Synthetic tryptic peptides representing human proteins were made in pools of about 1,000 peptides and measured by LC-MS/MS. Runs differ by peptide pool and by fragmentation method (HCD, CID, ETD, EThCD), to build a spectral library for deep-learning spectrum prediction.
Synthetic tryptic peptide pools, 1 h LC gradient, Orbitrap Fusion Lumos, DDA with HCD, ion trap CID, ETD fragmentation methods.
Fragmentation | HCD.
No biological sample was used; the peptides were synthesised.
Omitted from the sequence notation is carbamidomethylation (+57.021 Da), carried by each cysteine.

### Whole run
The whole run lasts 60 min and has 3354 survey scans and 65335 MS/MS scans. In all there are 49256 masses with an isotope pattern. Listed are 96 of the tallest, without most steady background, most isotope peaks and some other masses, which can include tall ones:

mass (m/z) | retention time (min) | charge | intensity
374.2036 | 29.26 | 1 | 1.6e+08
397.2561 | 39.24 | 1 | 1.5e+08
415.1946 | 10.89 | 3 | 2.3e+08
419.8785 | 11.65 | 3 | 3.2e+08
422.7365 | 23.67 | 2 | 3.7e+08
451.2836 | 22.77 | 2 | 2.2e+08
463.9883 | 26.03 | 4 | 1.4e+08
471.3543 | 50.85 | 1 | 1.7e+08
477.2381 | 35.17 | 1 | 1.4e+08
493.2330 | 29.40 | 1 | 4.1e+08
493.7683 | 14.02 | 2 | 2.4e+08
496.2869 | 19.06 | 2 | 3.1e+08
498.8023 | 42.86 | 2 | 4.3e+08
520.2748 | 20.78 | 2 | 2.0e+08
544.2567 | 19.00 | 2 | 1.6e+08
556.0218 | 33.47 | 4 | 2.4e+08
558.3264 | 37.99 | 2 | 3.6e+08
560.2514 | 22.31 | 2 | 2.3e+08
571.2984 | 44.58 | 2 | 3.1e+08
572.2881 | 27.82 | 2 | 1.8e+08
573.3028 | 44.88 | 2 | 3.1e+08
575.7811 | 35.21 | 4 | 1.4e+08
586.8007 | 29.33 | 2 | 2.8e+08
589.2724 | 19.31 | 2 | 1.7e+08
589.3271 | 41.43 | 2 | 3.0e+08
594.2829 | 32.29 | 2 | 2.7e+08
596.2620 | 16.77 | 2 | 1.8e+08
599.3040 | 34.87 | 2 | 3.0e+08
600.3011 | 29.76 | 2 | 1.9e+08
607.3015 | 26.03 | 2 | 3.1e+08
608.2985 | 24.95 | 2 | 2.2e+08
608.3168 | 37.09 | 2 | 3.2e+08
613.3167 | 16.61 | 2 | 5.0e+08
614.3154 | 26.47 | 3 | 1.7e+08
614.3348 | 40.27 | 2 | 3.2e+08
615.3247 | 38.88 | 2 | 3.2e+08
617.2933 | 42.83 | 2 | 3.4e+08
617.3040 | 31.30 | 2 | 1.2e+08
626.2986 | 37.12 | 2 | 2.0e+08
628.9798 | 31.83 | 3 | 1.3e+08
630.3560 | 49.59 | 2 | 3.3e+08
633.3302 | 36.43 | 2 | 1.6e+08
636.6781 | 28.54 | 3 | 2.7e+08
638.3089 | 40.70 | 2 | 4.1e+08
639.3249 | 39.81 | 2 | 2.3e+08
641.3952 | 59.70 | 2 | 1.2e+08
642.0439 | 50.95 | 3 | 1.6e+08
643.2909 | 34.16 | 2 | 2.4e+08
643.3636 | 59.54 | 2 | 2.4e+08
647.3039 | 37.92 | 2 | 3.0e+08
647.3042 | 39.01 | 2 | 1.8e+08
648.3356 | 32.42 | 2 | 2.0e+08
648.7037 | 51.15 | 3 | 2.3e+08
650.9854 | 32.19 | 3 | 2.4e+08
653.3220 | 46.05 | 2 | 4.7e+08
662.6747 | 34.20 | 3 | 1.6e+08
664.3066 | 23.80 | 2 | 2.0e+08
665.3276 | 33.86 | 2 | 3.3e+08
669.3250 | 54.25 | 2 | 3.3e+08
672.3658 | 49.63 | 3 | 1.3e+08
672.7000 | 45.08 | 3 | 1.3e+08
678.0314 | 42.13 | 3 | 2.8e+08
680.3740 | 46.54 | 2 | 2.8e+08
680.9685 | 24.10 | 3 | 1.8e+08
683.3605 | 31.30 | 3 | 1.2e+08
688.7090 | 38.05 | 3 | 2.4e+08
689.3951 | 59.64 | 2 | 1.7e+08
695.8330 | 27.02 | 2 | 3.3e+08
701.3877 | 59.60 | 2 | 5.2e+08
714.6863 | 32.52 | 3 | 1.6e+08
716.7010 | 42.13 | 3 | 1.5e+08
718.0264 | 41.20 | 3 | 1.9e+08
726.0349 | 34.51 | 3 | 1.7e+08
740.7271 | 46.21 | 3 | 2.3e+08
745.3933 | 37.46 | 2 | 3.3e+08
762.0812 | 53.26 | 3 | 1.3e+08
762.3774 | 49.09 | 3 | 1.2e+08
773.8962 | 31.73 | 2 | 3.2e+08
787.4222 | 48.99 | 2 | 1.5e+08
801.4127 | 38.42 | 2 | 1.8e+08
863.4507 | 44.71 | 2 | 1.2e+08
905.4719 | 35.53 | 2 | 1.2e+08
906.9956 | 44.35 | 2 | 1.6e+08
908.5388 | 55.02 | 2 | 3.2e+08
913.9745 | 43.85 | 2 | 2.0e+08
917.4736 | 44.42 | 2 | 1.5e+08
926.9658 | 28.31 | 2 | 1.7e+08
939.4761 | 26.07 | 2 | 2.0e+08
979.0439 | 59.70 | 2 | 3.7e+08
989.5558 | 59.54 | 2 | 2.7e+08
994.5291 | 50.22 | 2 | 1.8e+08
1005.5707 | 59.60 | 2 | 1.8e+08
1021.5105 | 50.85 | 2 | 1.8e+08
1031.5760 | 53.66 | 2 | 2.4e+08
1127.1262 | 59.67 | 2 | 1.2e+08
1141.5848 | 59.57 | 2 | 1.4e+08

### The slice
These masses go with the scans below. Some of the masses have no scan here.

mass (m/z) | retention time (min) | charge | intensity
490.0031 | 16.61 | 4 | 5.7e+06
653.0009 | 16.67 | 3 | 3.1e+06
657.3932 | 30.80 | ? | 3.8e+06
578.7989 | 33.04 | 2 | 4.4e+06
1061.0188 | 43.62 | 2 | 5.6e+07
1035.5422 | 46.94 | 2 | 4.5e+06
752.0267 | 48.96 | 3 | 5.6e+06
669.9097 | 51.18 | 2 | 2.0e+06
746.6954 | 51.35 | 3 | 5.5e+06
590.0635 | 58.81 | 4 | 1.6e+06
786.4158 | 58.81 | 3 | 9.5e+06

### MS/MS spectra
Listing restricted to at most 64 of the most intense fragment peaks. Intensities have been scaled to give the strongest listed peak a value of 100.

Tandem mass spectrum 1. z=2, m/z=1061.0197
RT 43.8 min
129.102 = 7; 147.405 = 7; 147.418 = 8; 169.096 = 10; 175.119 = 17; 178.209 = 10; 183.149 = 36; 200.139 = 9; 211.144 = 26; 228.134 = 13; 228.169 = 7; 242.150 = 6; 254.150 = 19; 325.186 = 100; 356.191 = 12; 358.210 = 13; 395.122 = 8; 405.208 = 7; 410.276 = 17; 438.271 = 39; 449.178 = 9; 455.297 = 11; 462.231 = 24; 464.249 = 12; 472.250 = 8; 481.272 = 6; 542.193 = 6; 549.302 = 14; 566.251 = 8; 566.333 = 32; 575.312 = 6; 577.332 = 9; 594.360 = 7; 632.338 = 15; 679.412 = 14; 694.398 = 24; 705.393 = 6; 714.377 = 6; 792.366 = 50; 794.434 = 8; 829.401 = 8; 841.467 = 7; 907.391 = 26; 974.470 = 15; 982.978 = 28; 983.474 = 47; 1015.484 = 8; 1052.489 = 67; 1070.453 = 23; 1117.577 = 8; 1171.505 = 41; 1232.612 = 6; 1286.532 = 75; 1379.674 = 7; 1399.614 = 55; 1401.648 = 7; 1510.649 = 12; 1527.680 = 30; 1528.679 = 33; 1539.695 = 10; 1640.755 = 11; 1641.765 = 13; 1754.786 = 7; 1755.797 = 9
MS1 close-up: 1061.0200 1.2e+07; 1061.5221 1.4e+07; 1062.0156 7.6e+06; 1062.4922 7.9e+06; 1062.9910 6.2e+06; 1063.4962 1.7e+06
Assignments: 129.102 -> a2 | 175.119 -> y1 | 183.149 -> PL-CO internal | 200.139 -> LN-CO internal | 211.144 -> PL internal | 228.134 -> LN internal | 242.150 -> LQ internal | 254.150 -> b3 | 325.186 -> PLN internal | 356.191 -> NLQ internal | 405.208 -> y3 | 438.271 -> PLNL internal | 462.231 -> y4 | 464.249 -> b5-NH3 | 481.272 -> b5 | 566.333 -> PLNLQ internal | 575.312 -> y5 | 577.332 -> b6-NH3 | 594.360 -> b6 | 632.338 -> y6 | 679.412 -> PLNLQI internal | 705.393 -> b7-NH3 | 792.366 -> y7 | 907.391 -> y8 | 974.470 -> y17-NH3²⁺ | 982.978 -> y17²⁺ | 983.474 -> y17²⁺+i | 1070.453 -> y9 | 1171.505 -> y10 | 1286.532 -> y11 | 1399.614 -> y12 | 1510.649 -> y13-NH3 | 1527.680 -> y13 | 1528.679 -> y13+i | 1640.755 -> y14 | 1641.765 -> y14+i | 1754.786 -> y15 | 1755.797 -> y15+i
Best candidate: GVPLNLQIDTYDCGLGTER (very high)

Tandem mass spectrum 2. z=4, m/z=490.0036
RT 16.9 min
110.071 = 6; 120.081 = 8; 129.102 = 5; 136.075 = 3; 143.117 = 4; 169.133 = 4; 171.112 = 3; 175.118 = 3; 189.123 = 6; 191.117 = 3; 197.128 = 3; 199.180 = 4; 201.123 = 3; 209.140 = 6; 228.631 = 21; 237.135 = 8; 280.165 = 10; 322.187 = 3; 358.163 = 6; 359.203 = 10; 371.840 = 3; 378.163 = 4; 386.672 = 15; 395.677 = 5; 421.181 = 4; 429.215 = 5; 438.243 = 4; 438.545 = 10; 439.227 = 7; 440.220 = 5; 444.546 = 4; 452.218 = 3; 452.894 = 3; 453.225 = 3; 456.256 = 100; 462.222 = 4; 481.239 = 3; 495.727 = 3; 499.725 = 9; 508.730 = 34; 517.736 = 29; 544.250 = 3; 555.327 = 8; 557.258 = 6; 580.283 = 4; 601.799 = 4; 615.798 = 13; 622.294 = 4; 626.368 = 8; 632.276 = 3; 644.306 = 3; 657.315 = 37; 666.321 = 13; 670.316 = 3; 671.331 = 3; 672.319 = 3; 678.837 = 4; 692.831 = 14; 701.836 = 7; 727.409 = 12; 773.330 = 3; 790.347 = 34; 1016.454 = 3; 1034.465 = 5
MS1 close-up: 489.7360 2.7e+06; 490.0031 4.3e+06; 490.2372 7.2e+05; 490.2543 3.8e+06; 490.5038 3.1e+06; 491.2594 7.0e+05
Assignments: 110.071 -> Imm-H | 143.117 -> AV-CO internal | 169.133 -> PV-CO internal | 171.112 -> AV internal | 175.118 -> y1 | 197.128 -> PV internal | 201.123 -> VT internal | 209.140 -> a2 | 228.631 -> y4²⁺ | 237.135 -> b2 | 359.203 -> y3 | 438.243 -> y4-H2O | 439.227 -> y4-NH3 | 444.546 -> b13³⁺ | 456.256 -> y4 | 508.730 -> b10-H2O²⁺ | 517.736 -> b10²⁺ | 555.327 -> y5 | 557.258 -> b11-H2O²⁺ | 615.798 -> b12²⁺ | 626.368 -> y6 | 657.315 -> b13-H2O²⁺ | 666.321 -> b13²⁺ | 672.319 -> b6 | 692.831 -> b14-H2O²⁺ | 701.836 -> b14²⁺ | 727.409 -> y7 | 1016.454 -> b10-H2O | 1034.465 -> b10
Best candidate: HVSPNHSSSTPVTAVPPSR (very high)

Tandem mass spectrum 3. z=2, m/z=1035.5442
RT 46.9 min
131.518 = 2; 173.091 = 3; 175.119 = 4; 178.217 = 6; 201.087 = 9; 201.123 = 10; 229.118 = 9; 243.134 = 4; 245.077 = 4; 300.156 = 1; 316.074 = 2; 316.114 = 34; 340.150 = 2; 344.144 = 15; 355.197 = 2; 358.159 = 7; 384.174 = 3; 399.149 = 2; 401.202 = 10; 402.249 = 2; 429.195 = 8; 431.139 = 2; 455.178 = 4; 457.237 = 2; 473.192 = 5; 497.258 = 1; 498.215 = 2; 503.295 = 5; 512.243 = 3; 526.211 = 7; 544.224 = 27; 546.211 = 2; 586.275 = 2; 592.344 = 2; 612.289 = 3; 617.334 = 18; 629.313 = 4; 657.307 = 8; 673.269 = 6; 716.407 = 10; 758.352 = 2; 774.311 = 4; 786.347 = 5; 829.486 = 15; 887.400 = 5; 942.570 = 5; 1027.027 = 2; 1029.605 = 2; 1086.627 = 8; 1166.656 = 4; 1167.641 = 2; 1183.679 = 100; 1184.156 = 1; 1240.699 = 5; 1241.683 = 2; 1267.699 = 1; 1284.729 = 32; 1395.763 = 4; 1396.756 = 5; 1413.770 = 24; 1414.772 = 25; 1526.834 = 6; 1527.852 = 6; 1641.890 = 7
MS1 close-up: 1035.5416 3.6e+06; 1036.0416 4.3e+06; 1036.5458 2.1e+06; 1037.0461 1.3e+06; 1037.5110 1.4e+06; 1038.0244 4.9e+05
Assignments: 173.091 -> a2 | 175.119 -> y1 | 201.087 -> b2 | 201.123 -> SI internal | 229.118 -> DI internal | 243.134 -> IE internal | 245.077 -> ED internal | 316.114 -> b3 | 340.150 -> EDI-H2O internal | 344.144 -> DID internal | 355.197 -> PGSI internal | 358.159 -> EDI internal | 401.202 -> a4 | 402.249 -> y3 | 429.195 -> b4 | 457.237 -> DIDI internal | 473.192 -> EDID internal | 503.295 -> y4 | 526.211 -> b5-H2O | 544.224 -> b5 | 592.344 -> y11²⁺ | 617.334 -> y5 | 629.313 -> a6 | 657.307 -> b6 | 716.407 -> y6 | 758.352 -> a7 | 786.347 -> b7 | 829.486 -> y7 | 887.400 -> b8 | 942.570 -> y8 | 1027.027 -> precursor-NH3²⁺ | 1029.605 -> y9 | 1086.627 -> y10 | 1166.656 -> y11-NH3 | 1167.641 -> y11-NH3+i | 1183.679 -> y11 | 1267.699 -> y12-NH3 | 1284.729 -> y12 | 1395.763 -> y13-H2O | 1396.756 -> y13-NH3 | 1413.770 -> y13 | 1414.772 -> y13+i | 1526.834 -> y14 | 1527.852 -> y14+i | 1641.890 -> y15
Best candidate: AEDIDIETPGSILVNTNLR (very high)

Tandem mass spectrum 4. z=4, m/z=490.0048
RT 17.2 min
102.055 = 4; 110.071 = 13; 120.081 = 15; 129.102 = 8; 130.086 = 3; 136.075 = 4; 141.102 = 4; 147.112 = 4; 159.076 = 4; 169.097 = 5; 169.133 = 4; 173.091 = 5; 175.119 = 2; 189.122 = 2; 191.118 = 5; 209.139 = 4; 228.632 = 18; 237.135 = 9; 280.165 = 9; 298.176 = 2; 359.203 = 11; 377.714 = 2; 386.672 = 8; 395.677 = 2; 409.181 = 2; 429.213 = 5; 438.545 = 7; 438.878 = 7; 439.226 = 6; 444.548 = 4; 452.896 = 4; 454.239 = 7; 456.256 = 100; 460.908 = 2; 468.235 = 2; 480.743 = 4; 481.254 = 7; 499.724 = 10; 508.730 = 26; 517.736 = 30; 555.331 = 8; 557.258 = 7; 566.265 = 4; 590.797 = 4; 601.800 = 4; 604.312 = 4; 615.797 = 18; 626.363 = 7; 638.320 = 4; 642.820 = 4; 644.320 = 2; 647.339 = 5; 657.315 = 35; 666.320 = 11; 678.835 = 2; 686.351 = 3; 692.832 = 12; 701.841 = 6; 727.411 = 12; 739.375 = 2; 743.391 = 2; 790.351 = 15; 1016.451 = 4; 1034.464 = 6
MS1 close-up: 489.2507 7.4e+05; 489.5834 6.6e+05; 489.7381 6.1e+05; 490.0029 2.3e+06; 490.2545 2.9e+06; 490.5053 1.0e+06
The same precursor as scan 2 and at about the same time. Shared peaks include that scan's b14²⁺, y1, y3, y4, y4²⁺, y5, y6 and y7.
Assignments: 110.071 -> Imm-H | 173.091 -> TA internal | 175.119 -> y1 | 209.139 -> a2 | 228.632 -> y4²⁺ | 237.135 -> b2 | 280.165 -> TPV-H2O internal | 298.176 -> TPV internal | 359.203 -> y3 | 439.226 -> y4-NH3 | 444.548 -> b13³⁺ | 456.256 -> y4 | 508.730 -> b10-H2O²⁺ | 517.736 -> b10²⁺ | 555.331 -> y5 | 557.258 -> b11-H2O²⁺ | 566.265 -> b11²⁺ | 615.797 -> b12²⁺ | 626.363 -> y6 | 657.315 -> b13-H2O²⁺ | 666.320 -> b13²⁺ | 692.832 -> b14-H2O²⁺ | 701.841 -> b14²⁺ | 727.411 -> y7 | 1016.451 -> b10-H2O | 1034.464 -> b10
Best candidate: HVSPNHSSSTPVTAVPPSR (very high)

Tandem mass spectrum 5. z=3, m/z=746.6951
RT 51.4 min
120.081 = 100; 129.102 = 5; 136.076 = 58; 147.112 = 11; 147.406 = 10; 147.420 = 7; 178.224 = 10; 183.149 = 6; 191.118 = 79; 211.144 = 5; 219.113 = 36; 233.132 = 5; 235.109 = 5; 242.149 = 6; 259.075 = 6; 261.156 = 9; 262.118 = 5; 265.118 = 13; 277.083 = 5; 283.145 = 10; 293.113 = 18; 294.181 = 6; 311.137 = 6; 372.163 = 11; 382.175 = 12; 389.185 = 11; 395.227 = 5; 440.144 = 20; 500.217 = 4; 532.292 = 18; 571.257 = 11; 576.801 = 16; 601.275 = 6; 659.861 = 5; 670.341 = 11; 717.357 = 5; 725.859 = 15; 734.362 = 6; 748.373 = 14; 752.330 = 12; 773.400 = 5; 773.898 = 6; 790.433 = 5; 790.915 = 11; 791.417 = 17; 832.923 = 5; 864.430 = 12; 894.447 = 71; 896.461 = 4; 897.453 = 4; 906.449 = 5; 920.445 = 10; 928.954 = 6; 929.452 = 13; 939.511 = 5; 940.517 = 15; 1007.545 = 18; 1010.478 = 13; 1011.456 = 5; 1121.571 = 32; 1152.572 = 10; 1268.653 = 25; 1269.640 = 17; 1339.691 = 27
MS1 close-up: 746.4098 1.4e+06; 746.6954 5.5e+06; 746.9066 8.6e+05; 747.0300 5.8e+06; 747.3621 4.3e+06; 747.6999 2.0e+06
Assignments: 120.081 -> Imm-F | 129.102 -> y1-H2O | 136.076 -> Imm-Y | 147.112 -> y1 | 191.118 -> AF-CO internal | 219.113 -> AF internal | 235.109 -> FS internal | 242.149 -> LQ internal | 261.156 -> IF internal | 262.118 -> FN internal | 265.118 -> YE-CO internal | 283.145 -> a2 | 293.113 -> YE internal | 294.181 -> y2 | 311.137 -> b2 | 395.227 -> y3 | 500.217 -> FSQH internal | 532.292 -> y4 | 670.341 -> y11²⁺ | 725.859 -> y12-NH3²⁺ | 734.362 -> y12²⁺ | 790.915 -> y13²⁺ | 791.417 -> y13²⁺+i | 894.447 -> y7 | 1007.545 -> y8 | 1121.571 -> y9 | 1268.653 -> y10 | 1269.640 -> y10+i | 1339.691 -> y11
Best candidate: FYEMSLQAFNIFSQHTFK (very high)

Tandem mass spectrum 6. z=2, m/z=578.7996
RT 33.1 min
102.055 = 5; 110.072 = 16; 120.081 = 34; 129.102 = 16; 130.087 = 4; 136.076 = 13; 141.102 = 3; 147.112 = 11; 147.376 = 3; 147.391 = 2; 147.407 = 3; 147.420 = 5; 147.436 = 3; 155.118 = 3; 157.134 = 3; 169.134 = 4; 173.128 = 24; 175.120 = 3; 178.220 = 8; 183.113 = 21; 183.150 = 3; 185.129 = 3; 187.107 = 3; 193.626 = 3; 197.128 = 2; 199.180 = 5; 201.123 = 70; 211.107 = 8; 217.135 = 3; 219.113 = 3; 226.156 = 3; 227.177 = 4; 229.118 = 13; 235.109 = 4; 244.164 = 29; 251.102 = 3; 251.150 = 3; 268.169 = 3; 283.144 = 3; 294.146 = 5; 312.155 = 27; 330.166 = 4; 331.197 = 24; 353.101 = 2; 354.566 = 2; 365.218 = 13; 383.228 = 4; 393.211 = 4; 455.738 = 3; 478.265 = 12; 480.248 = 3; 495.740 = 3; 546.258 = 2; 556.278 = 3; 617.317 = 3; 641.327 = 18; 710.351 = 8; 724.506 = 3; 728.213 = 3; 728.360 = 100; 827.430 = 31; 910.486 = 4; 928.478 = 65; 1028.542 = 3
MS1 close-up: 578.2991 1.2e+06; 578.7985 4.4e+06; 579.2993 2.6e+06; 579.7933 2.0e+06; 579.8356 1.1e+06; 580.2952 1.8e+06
Assignments: 102.055 -> a1 | 120.081 -> Imm-F | 129.102 -> y1-H2O | 130.087 -> y1-NH3 | 136.076 -> Imm-Y | 147.112 -> y1 | 187.107 -> VS internal | 201.123 -> a2 | 211.107 -> b2-H2O | 226.156 -> y2-H2O | 229.118 -> b2 | 235.109 -> FS internal | 244.164 -> y2 | 251.102 -> SY internal | 312.155 -> b3-H2O | 330.166 -> b3 | 331.197 -> y3 | 455.738 -> y8-H2O²⁺ | 478.265 -> y4 | 641.327 -> y5 | 710.351 -> y6-H2O | 728.360 -> y6 | 827.430 -> y7 | 928.478 -> y8
Best candidate: EVTVSYFSPK (very high)

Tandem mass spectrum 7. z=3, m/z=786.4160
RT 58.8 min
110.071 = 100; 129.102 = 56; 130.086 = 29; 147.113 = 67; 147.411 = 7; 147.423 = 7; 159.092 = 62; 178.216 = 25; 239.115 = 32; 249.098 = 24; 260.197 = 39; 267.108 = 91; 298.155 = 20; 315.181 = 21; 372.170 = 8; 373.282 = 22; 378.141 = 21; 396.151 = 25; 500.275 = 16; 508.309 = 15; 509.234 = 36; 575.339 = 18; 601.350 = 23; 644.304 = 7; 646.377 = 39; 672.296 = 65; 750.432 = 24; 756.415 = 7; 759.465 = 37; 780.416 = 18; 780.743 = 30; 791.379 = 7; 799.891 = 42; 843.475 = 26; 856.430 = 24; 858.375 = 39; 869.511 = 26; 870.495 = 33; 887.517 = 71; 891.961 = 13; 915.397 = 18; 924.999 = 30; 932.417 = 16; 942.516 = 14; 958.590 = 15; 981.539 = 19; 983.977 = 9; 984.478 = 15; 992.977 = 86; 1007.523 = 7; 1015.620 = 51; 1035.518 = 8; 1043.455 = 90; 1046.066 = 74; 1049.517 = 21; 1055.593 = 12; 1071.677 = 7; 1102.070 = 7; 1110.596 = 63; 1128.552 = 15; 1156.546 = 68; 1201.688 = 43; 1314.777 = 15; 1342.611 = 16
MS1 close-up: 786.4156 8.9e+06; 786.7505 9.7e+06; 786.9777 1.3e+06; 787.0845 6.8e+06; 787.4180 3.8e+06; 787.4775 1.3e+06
Assignments: 110.071 -> Imm-H | 129.102 -> y1-H2O | 130.086 -> y1-NH3 | 147.113 -> y1 | 159.092 -> Imm-W | 239.115 -> a2 | 249.098 -> b2-H2O | 260.197 -> y2 | 267.108 -> b2 | 315.181 -> y6-NH3²⁺ | 372.170 -> EEL internal | 373.282 -> y3 | 378.141 -> b3-H2O | 396.151 -> b3 | 508.309 -> y9²⁺ | 509.234 -> b4 | 575.339 -> y5 | 601.350 -> y10²⁺ | 644.304 -> a5 | 646.377 -> y6 | 672.296 -> b5 | 750.432 -> y13²⁺ | 759.465 -> y7 | 780.416 -> precursor-H2O³⁺ | 780.743 -> precursor-NH3³⁺ | 791.379 -> b12-NH3²⁺ | 799.891 -> b12²⁺ | 843.475 -> y14²⁺ | 856.430 -> b13²⁺ | 858.375 -> b6 | 869.511 -> y8-H2O | 870.495 -> y8-NH3 | 887.517 -> y8 | 891.961 -> b14²⁺ | 915.397 -> b7 | 924.999 -> y15²⁺ | 981.539 -> y16²⁺ | 983.977 -> b16-H2O²⁺ | 984.478 -> b16-NH3²⁺ | 992.977 -> b16²⁺ | 1015.620 -> y9 | 1043.455 -> b8 | 1046.066 -> y17²⁺ | 1049.517 -> b17²⁺ | 1102.070 -> y18-NH3²⁺ | 1110.596 -> y18²⁺ | 1128.552 -> a9 | 1156.546 -> b9 | 1201.688 -> y10 | 1314.777 -> y11 | 1342.611 -> b10
Best candidate: HEELYWGQIWKQIASDLIK (very high)

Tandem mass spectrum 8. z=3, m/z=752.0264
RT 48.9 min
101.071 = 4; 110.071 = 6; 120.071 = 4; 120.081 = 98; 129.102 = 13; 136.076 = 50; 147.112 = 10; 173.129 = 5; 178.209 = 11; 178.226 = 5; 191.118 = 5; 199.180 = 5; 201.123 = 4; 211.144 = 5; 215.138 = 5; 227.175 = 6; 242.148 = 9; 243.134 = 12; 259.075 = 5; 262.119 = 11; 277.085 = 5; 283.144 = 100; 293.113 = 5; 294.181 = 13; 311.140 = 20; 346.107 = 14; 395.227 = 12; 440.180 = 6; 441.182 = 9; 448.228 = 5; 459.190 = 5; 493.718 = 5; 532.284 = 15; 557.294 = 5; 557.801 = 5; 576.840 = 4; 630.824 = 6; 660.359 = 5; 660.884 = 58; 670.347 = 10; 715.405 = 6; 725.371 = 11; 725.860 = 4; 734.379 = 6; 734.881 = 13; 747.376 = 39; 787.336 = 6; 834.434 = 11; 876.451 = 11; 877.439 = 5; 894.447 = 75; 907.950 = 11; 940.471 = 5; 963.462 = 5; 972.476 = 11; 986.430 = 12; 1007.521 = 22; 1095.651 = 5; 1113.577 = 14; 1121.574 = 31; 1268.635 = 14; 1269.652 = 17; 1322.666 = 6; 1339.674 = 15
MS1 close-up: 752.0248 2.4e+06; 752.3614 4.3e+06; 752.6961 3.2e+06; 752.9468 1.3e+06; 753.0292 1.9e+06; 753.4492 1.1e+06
Relative to scan 5, the neutral mass is about 15.99 Da heavier. Shared peaks include that scan's y3, y4, y7, y9, y10, y11, y11²⁺ and y12²⁺.
Assignments: 101.071 -> Imm-Q | 110.071 -> Imm-H | 120.081 -> Imm-F | 129.102 -> y1-H2O | 136.076 -> Imm-Y | 147.112 -> y1 | 173.129 -> SL-CO internal | 201.123 -> SL internal | 242.148 -> LQ internal | 259.075 -> EM[Oxidation]-H2O internal | 262.119 -> FN internal | 277.085 -> EM[Oxidation] internal | 283.144 -> a2 | 293.113 -> YE internal | 294.181 -> y2 | 311.140 -> b2 | 395.227 -> y3 | 440.180 -> b3 | 532.284 -> y4 | 660.359 -> y5 | 670.347 -> y11²⁺ | 725.371 -> y12-H2O²⁺ | 725.860 -> y12-NH3²⁺ | 734.379 -> y12²⁺ | 747.376 -> y6 | 787.336 -> b6 | 834.434 -> y14²⁺ | 876.451 -> y7-H2O | 877.439 -> y7-NH3 | 894.447 -> y7 | 907.950 -> y15²⁺ | 940.471 -> y16-CH4SO²⁺ | 963.462 -> y16-H2O²⁺ | 972.476 -> y16²⁺ | 986.430 -> b8 | 1007.521 -> y8 | 1121.574 -> y9 | 1268.635 -> y10 | 1269.652 -> y10+i | 1322.666 -> y11-NH3 | 1339.674 -> y11
Best candidate: FYEM[Oxidation]SLQAFNIFSQHTFK (very high)

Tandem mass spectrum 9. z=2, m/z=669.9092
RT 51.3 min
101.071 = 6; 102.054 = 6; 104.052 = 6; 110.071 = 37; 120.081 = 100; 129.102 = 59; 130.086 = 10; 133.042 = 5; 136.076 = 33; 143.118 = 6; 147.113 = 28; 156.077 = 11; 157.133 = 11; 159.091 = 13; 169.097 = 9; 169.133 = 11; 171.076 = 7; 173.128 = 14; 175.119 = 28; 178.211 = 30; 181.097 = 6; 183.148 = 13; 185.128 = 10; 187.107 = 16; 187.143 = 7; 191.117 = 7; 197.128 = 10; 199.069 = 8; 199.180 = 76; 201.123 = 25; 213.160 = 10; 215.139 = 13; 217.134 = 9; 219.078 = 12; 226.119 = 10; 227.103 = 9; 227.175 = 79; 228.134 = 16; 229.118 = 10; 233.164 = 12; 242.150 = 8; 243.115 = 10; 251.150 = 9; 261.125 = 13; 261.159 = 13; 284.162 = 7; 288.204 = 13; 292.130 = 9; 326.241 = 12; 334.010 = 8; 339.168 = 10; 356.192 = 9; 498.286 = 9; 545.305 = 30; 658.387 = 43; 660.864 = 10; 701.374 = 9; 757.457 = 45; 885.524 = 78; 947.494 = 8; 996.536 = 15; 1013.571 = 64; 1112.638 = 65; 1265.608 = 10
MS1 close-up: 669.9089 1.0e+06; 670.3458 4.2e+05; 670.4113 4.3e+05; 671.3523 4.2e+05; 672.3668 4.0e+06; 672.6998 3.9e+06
Assignments: 101.071 -> Imm-Q | 102.054 -> Imm-E | 175.119 -> y1 | 199.180 -> a2 | 213.160 -> IV internal | 227.175 -> b2 | 228.134 -> VQ internal | 242.150 -> LQ internal | 288.204 -> y2 | 326.241 -> b3 | 356.192 -> VQQ internal | 498.286 -> y8-H2O²⁺ | 545.305 -> y4 | 658.387 -> y5 | 757.457 -> y6 | 885.524 -> y7 | 996.536 -> y8-NH3 | 1013.571 -> y8 | 1112.638 -> y9
Best candidate: LIVQQVLQELR (very high)

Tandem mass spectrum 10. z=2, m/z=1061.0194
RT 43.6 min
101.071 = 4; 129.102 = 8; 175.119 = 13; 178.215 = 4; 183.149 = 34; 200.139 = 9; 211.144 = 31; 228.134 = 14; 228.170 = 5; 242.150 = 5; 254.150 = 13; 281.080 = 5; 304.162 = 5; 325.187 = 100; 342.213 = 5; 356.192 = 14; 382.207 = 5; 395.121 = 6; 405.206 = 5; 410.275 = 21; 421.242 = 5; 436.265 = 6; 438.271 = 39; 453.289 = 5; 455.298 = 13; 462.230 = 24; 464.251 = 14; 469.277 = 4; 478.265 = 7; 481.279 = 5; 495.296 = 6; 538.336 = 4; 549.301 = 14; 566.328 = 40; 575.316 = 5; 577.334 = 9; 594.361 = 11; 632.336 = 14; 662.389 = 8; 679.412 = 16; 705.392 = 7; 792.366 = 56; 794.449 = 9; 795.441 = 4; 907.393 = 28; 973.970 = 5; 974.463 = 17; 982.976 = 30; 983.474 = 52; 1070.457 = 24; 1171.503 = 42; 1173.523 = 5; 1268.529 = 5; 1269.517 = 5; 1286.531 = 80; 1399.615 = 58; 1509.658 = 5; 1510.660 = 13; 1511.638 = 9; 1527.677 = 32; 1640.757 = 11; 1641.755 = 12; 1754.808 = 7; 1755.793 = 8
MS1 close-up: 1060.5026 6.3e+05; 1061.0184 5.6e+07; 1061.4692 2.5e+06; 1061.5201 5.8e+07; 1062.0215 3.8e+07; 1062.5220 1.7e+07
The same precursor as scan 1 and at about the same time. Shared peaks include scan 1's y9, y10, y11, y12, y13, y14, y15 and y17²⁺.
Assignments: 101.071 -> Imm-Q | 129.102 -> a2 | 175.119 -> y1 | 183.149 -> PL-CO internal | 200.139 -> LN-CO internal | 211.144 -> PL internal | 228.134 -> LN internal | 242.150 -> LQ internal | 254.150 -> b3 | 304.162 -> y2 | 325.187 -> PLN internal | 356.192 -> NLQ internal | 405.206 -> y3 | 438.271 -> PLNL internal | 453.289 -> a5 | 462.230 -> y4 | 464.251 -> b5-NH3 | 469.277 -> LNLQ internal | 481.279 -> b5 | 566.328 -> PLNLQ internal | 575.316 -> y5 | 577.334 -> b6-NH3 | 594.361 -> b6 | 632.336 -> y6 | 679.412 -> PLNLQI internal | 705.392 -> b7-NH3 | 792.366 -> y7 | 907.393 -> y8 | 973.970 -> y17-H2O²⁺ | 974.463 -> y17-NH3²⁺ | 982.976 -> y17²⁺ | 983.474 -> y17²⁺+i | 1070.457 -> y9 | 1171.503 -> y10 | 1268.529 -> y11-H2O | 1269.517 -> y11-H2O+i | 1286.531 -> y11 | 1399.615 -> y12 | 1509.658 -> y13-H2O | 1510.660 -> y13-NH3 | 1511.638 -> y13-NH3+i | 1527.677 -> y13 | 1640.757 -> y14 | 1641.755 -> y14+i | 1754.808 -> y15 | 1755.793 -> y15+i
Best candidate: GVPLNLQIDTYDCGLGTER (very high)

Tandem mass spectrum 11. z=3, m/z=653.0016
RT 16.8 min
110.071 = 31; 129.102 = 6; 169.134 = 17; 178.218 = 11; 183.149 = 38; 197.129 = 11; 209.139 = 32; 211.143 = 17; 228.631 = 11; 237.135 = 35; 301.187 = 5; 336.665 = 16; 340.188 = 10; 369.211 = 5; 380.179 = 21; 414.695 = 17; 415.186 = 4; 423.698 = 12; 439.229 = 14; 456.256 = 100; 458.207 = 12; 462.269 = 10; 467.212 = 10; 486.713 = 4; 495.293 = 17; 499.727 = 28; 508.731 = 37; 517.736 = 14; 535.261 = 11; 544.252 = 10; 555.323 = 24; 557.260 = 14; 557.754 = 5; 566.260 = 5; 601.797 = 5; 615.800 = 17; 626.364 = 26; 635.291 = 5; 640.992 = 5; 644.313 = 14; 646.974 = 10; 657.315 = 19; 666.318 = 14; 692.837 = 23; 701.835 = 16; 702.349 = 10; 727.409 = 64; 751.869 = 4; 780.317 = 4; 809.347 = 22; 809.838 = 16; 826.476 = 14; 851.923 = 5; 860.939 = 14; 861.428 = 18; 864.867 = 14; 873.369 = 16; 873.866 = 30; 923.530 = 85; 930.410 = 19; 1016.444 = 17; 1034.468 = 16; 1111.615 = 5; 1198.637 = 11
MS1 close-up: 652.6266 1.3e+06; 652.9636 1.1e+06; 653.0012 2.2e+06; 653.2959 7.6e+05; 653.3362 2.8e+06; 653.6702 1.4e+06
The same neutral mass as scan 2, at another charge and at about the same time. Shared peaks include that scan's b12²⁺, b13²⁺, b14²⁺, y4, y4²⁺, y5, y6 and y7.
Assignments: 110.071 -> Imm-H | 169.134 -> PV-CO internal | 197.129 -> PV internal | 209.139 -> a2 | 228.631 -> y4²⁺ | 237.135 -> b2 | 336.665 -> b6²⁺ | 369.211 -> PVTA internal | 380.179 -> b7²⁺ | 414.695 -> b8-H2O²⁺ | 415.186 -> b8-NH3²⁺ | 423.698 -> b8²⁺ | 439.229 -> y4-NH3 | 456.256 -> y4 | 458.207 -> b9-H2O²⁺ | 462.269 -> y9²⁺ | 467.212 -> b9²⁺ | 508.731 -> b10-H2O²⁺ | 517.736 -> b10²⁺ | 535.261 -> b5 | 555.323 -> y5 | 557.260 -> b11-H2O²⁺ | 557.754 -> b11-NH3²⁺ | 566.260 -> b11²⁺ | 615.800 -> b12²⁺ | 626.364 -> y6 | 657.315 -> b13-H2O²⁺ | 666.318 -> b13²⁺ | 692.837 -> b14-H2O²⁺ | 701.835 -> b14²⁺ | 727.409 -> y7 | 826.476 -> y8 | 851.923 -> y17-H2O²⁺ | 860.939 -> y17²⁺ | 861.428 -> y17²⁺+i | 923.530 -> y9 | 1016.444 -> b10-H2O | 1034.468 -> b10 | 1111.615 -> y11 | 1198.637 -> y12
Best candidate: HVSPNHSSSTPVTAVPPSR (very high)

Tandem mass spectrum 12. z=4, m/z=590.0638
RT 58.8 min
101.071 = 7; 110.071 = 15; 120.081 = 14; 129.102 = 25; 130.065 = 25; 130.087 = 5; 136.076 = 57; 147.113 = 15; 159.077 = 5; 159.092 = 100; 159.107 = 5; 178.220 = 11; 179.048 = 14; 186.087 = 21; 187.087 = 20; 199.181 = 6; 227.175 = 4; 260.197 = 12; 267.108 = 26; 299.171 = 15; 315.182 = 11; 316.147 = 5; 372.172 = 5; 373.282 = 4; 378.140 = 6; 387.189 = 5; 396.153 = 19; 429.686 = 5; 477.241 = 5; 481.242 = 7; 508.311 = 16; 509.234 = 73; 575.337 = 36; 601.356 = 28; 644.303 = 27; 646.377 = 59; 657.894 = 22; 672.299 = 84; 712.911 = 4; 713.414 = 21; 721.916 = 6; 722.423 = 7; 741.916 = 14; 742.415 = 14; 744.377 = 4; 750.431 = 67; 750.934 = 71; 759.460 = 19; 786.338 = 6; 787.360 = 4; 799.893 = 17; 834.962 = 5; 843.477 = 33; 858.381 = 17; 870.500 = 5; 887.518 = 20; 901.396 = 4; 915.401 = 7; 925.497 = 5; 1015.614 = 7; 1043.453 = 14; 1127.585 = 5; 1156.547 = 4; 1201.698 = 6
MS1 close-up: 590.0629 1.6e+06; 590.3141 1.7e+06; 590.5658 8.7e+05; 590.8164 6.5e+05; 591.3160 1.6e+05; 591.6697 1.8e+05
The same neutral mass as scan 7, in a different charge state and at about the same time. Shared peaks include that scan's y7, y8, y9, y9²⁺, y10, y10²⁺, y13²⁺ and y14²⁺.
Assignments: 101.071 -> Imm-Q | 110.071 -> Imm-H | 129.102 -> y1-H2O | 130.087 -> y1-NH3 | 136.076 -> Imm-Y | 147.113 -> y1 | 159.077 -> AS internal | 159.092 -> Imm-W | 186.087 -> GQ internal | 199.181 -> LI-CO internal | 227.175 -> LI internal | 260.197 -> y2 | 267.108 -> b2 | 299.171 -> GQI internal | 315.182 -> y6-NH3²⁺ | 316.147 -> SDL internal | 372.172 -> EEL internal | 373.282 -> y3 | 378.140 -> b3-H2O | 387.189 -> IASD internal | 396.153 -> b3 | 429.686 -> b6²⁺ | 481.242 -> a4 | 508.311 -> y9²⁺ | 509.234 -> b4 | 575.337 -> y5 | 601.356 -> y10²⁺ | 644.303 -> a5 | 646.377 -> y6 | 657.894 -> y11²⁺ | 672.299 -> b5 | 712.911 -> y12-H2O²⁺ | 713.414 -> y12-NH3²⁺ | 721.916 -> y12²⁺ | 722.423 -> y12²⁺+i | 741.916 -> y13-NH3²⁺ | 742.415 -> y13-NH3²⁺+i | 750.431 -> y13²⁺ | 750.934 -> y13²⁺+i | 759.460 -> y7 | 799.893 -> b12²⁺ | 834.962 -> y14-NH3²⁺ | 843.477 -> y14²⁺ | 858.381 -> b6 | 870.500 -> y8-NH3 | 887.518 -> y8 | 915.401 -> b7 | 1015.614 -> y9 | 1043.453 -> b8 | 1156.547 -> b9 | 1201.698 -> y10
Best candidate: HEELYWGQIWKQIASDLIK (very high)

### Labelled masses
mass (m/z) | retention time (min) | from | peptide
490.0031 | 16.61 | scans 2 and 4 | HVSPNHSSSTPVTAVPPSR
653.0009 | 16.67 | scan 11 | HVSPNHSSSTPVTAVPPSR
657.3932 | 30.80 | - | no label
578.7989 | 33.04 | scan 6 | EVTVSYFSPK
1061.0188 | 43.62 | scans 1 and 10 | GVPLNLQIDTYDCGLGTER
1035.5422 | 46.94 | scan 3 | AEDIDIETPGSILVNTNLR
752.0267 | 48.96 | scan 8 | FYEM[Oxidation]SLQAFNIFSQHTFK
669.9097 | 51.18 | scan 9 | LIVQQVLQELR
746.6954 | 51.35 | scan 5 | FYEMSLQAFNIFSQHTFK
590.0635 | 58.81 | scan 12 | HEELYWGQIWKQIASDLIK
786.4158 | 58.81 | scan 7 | HEELYWGQIWKQIASDLIK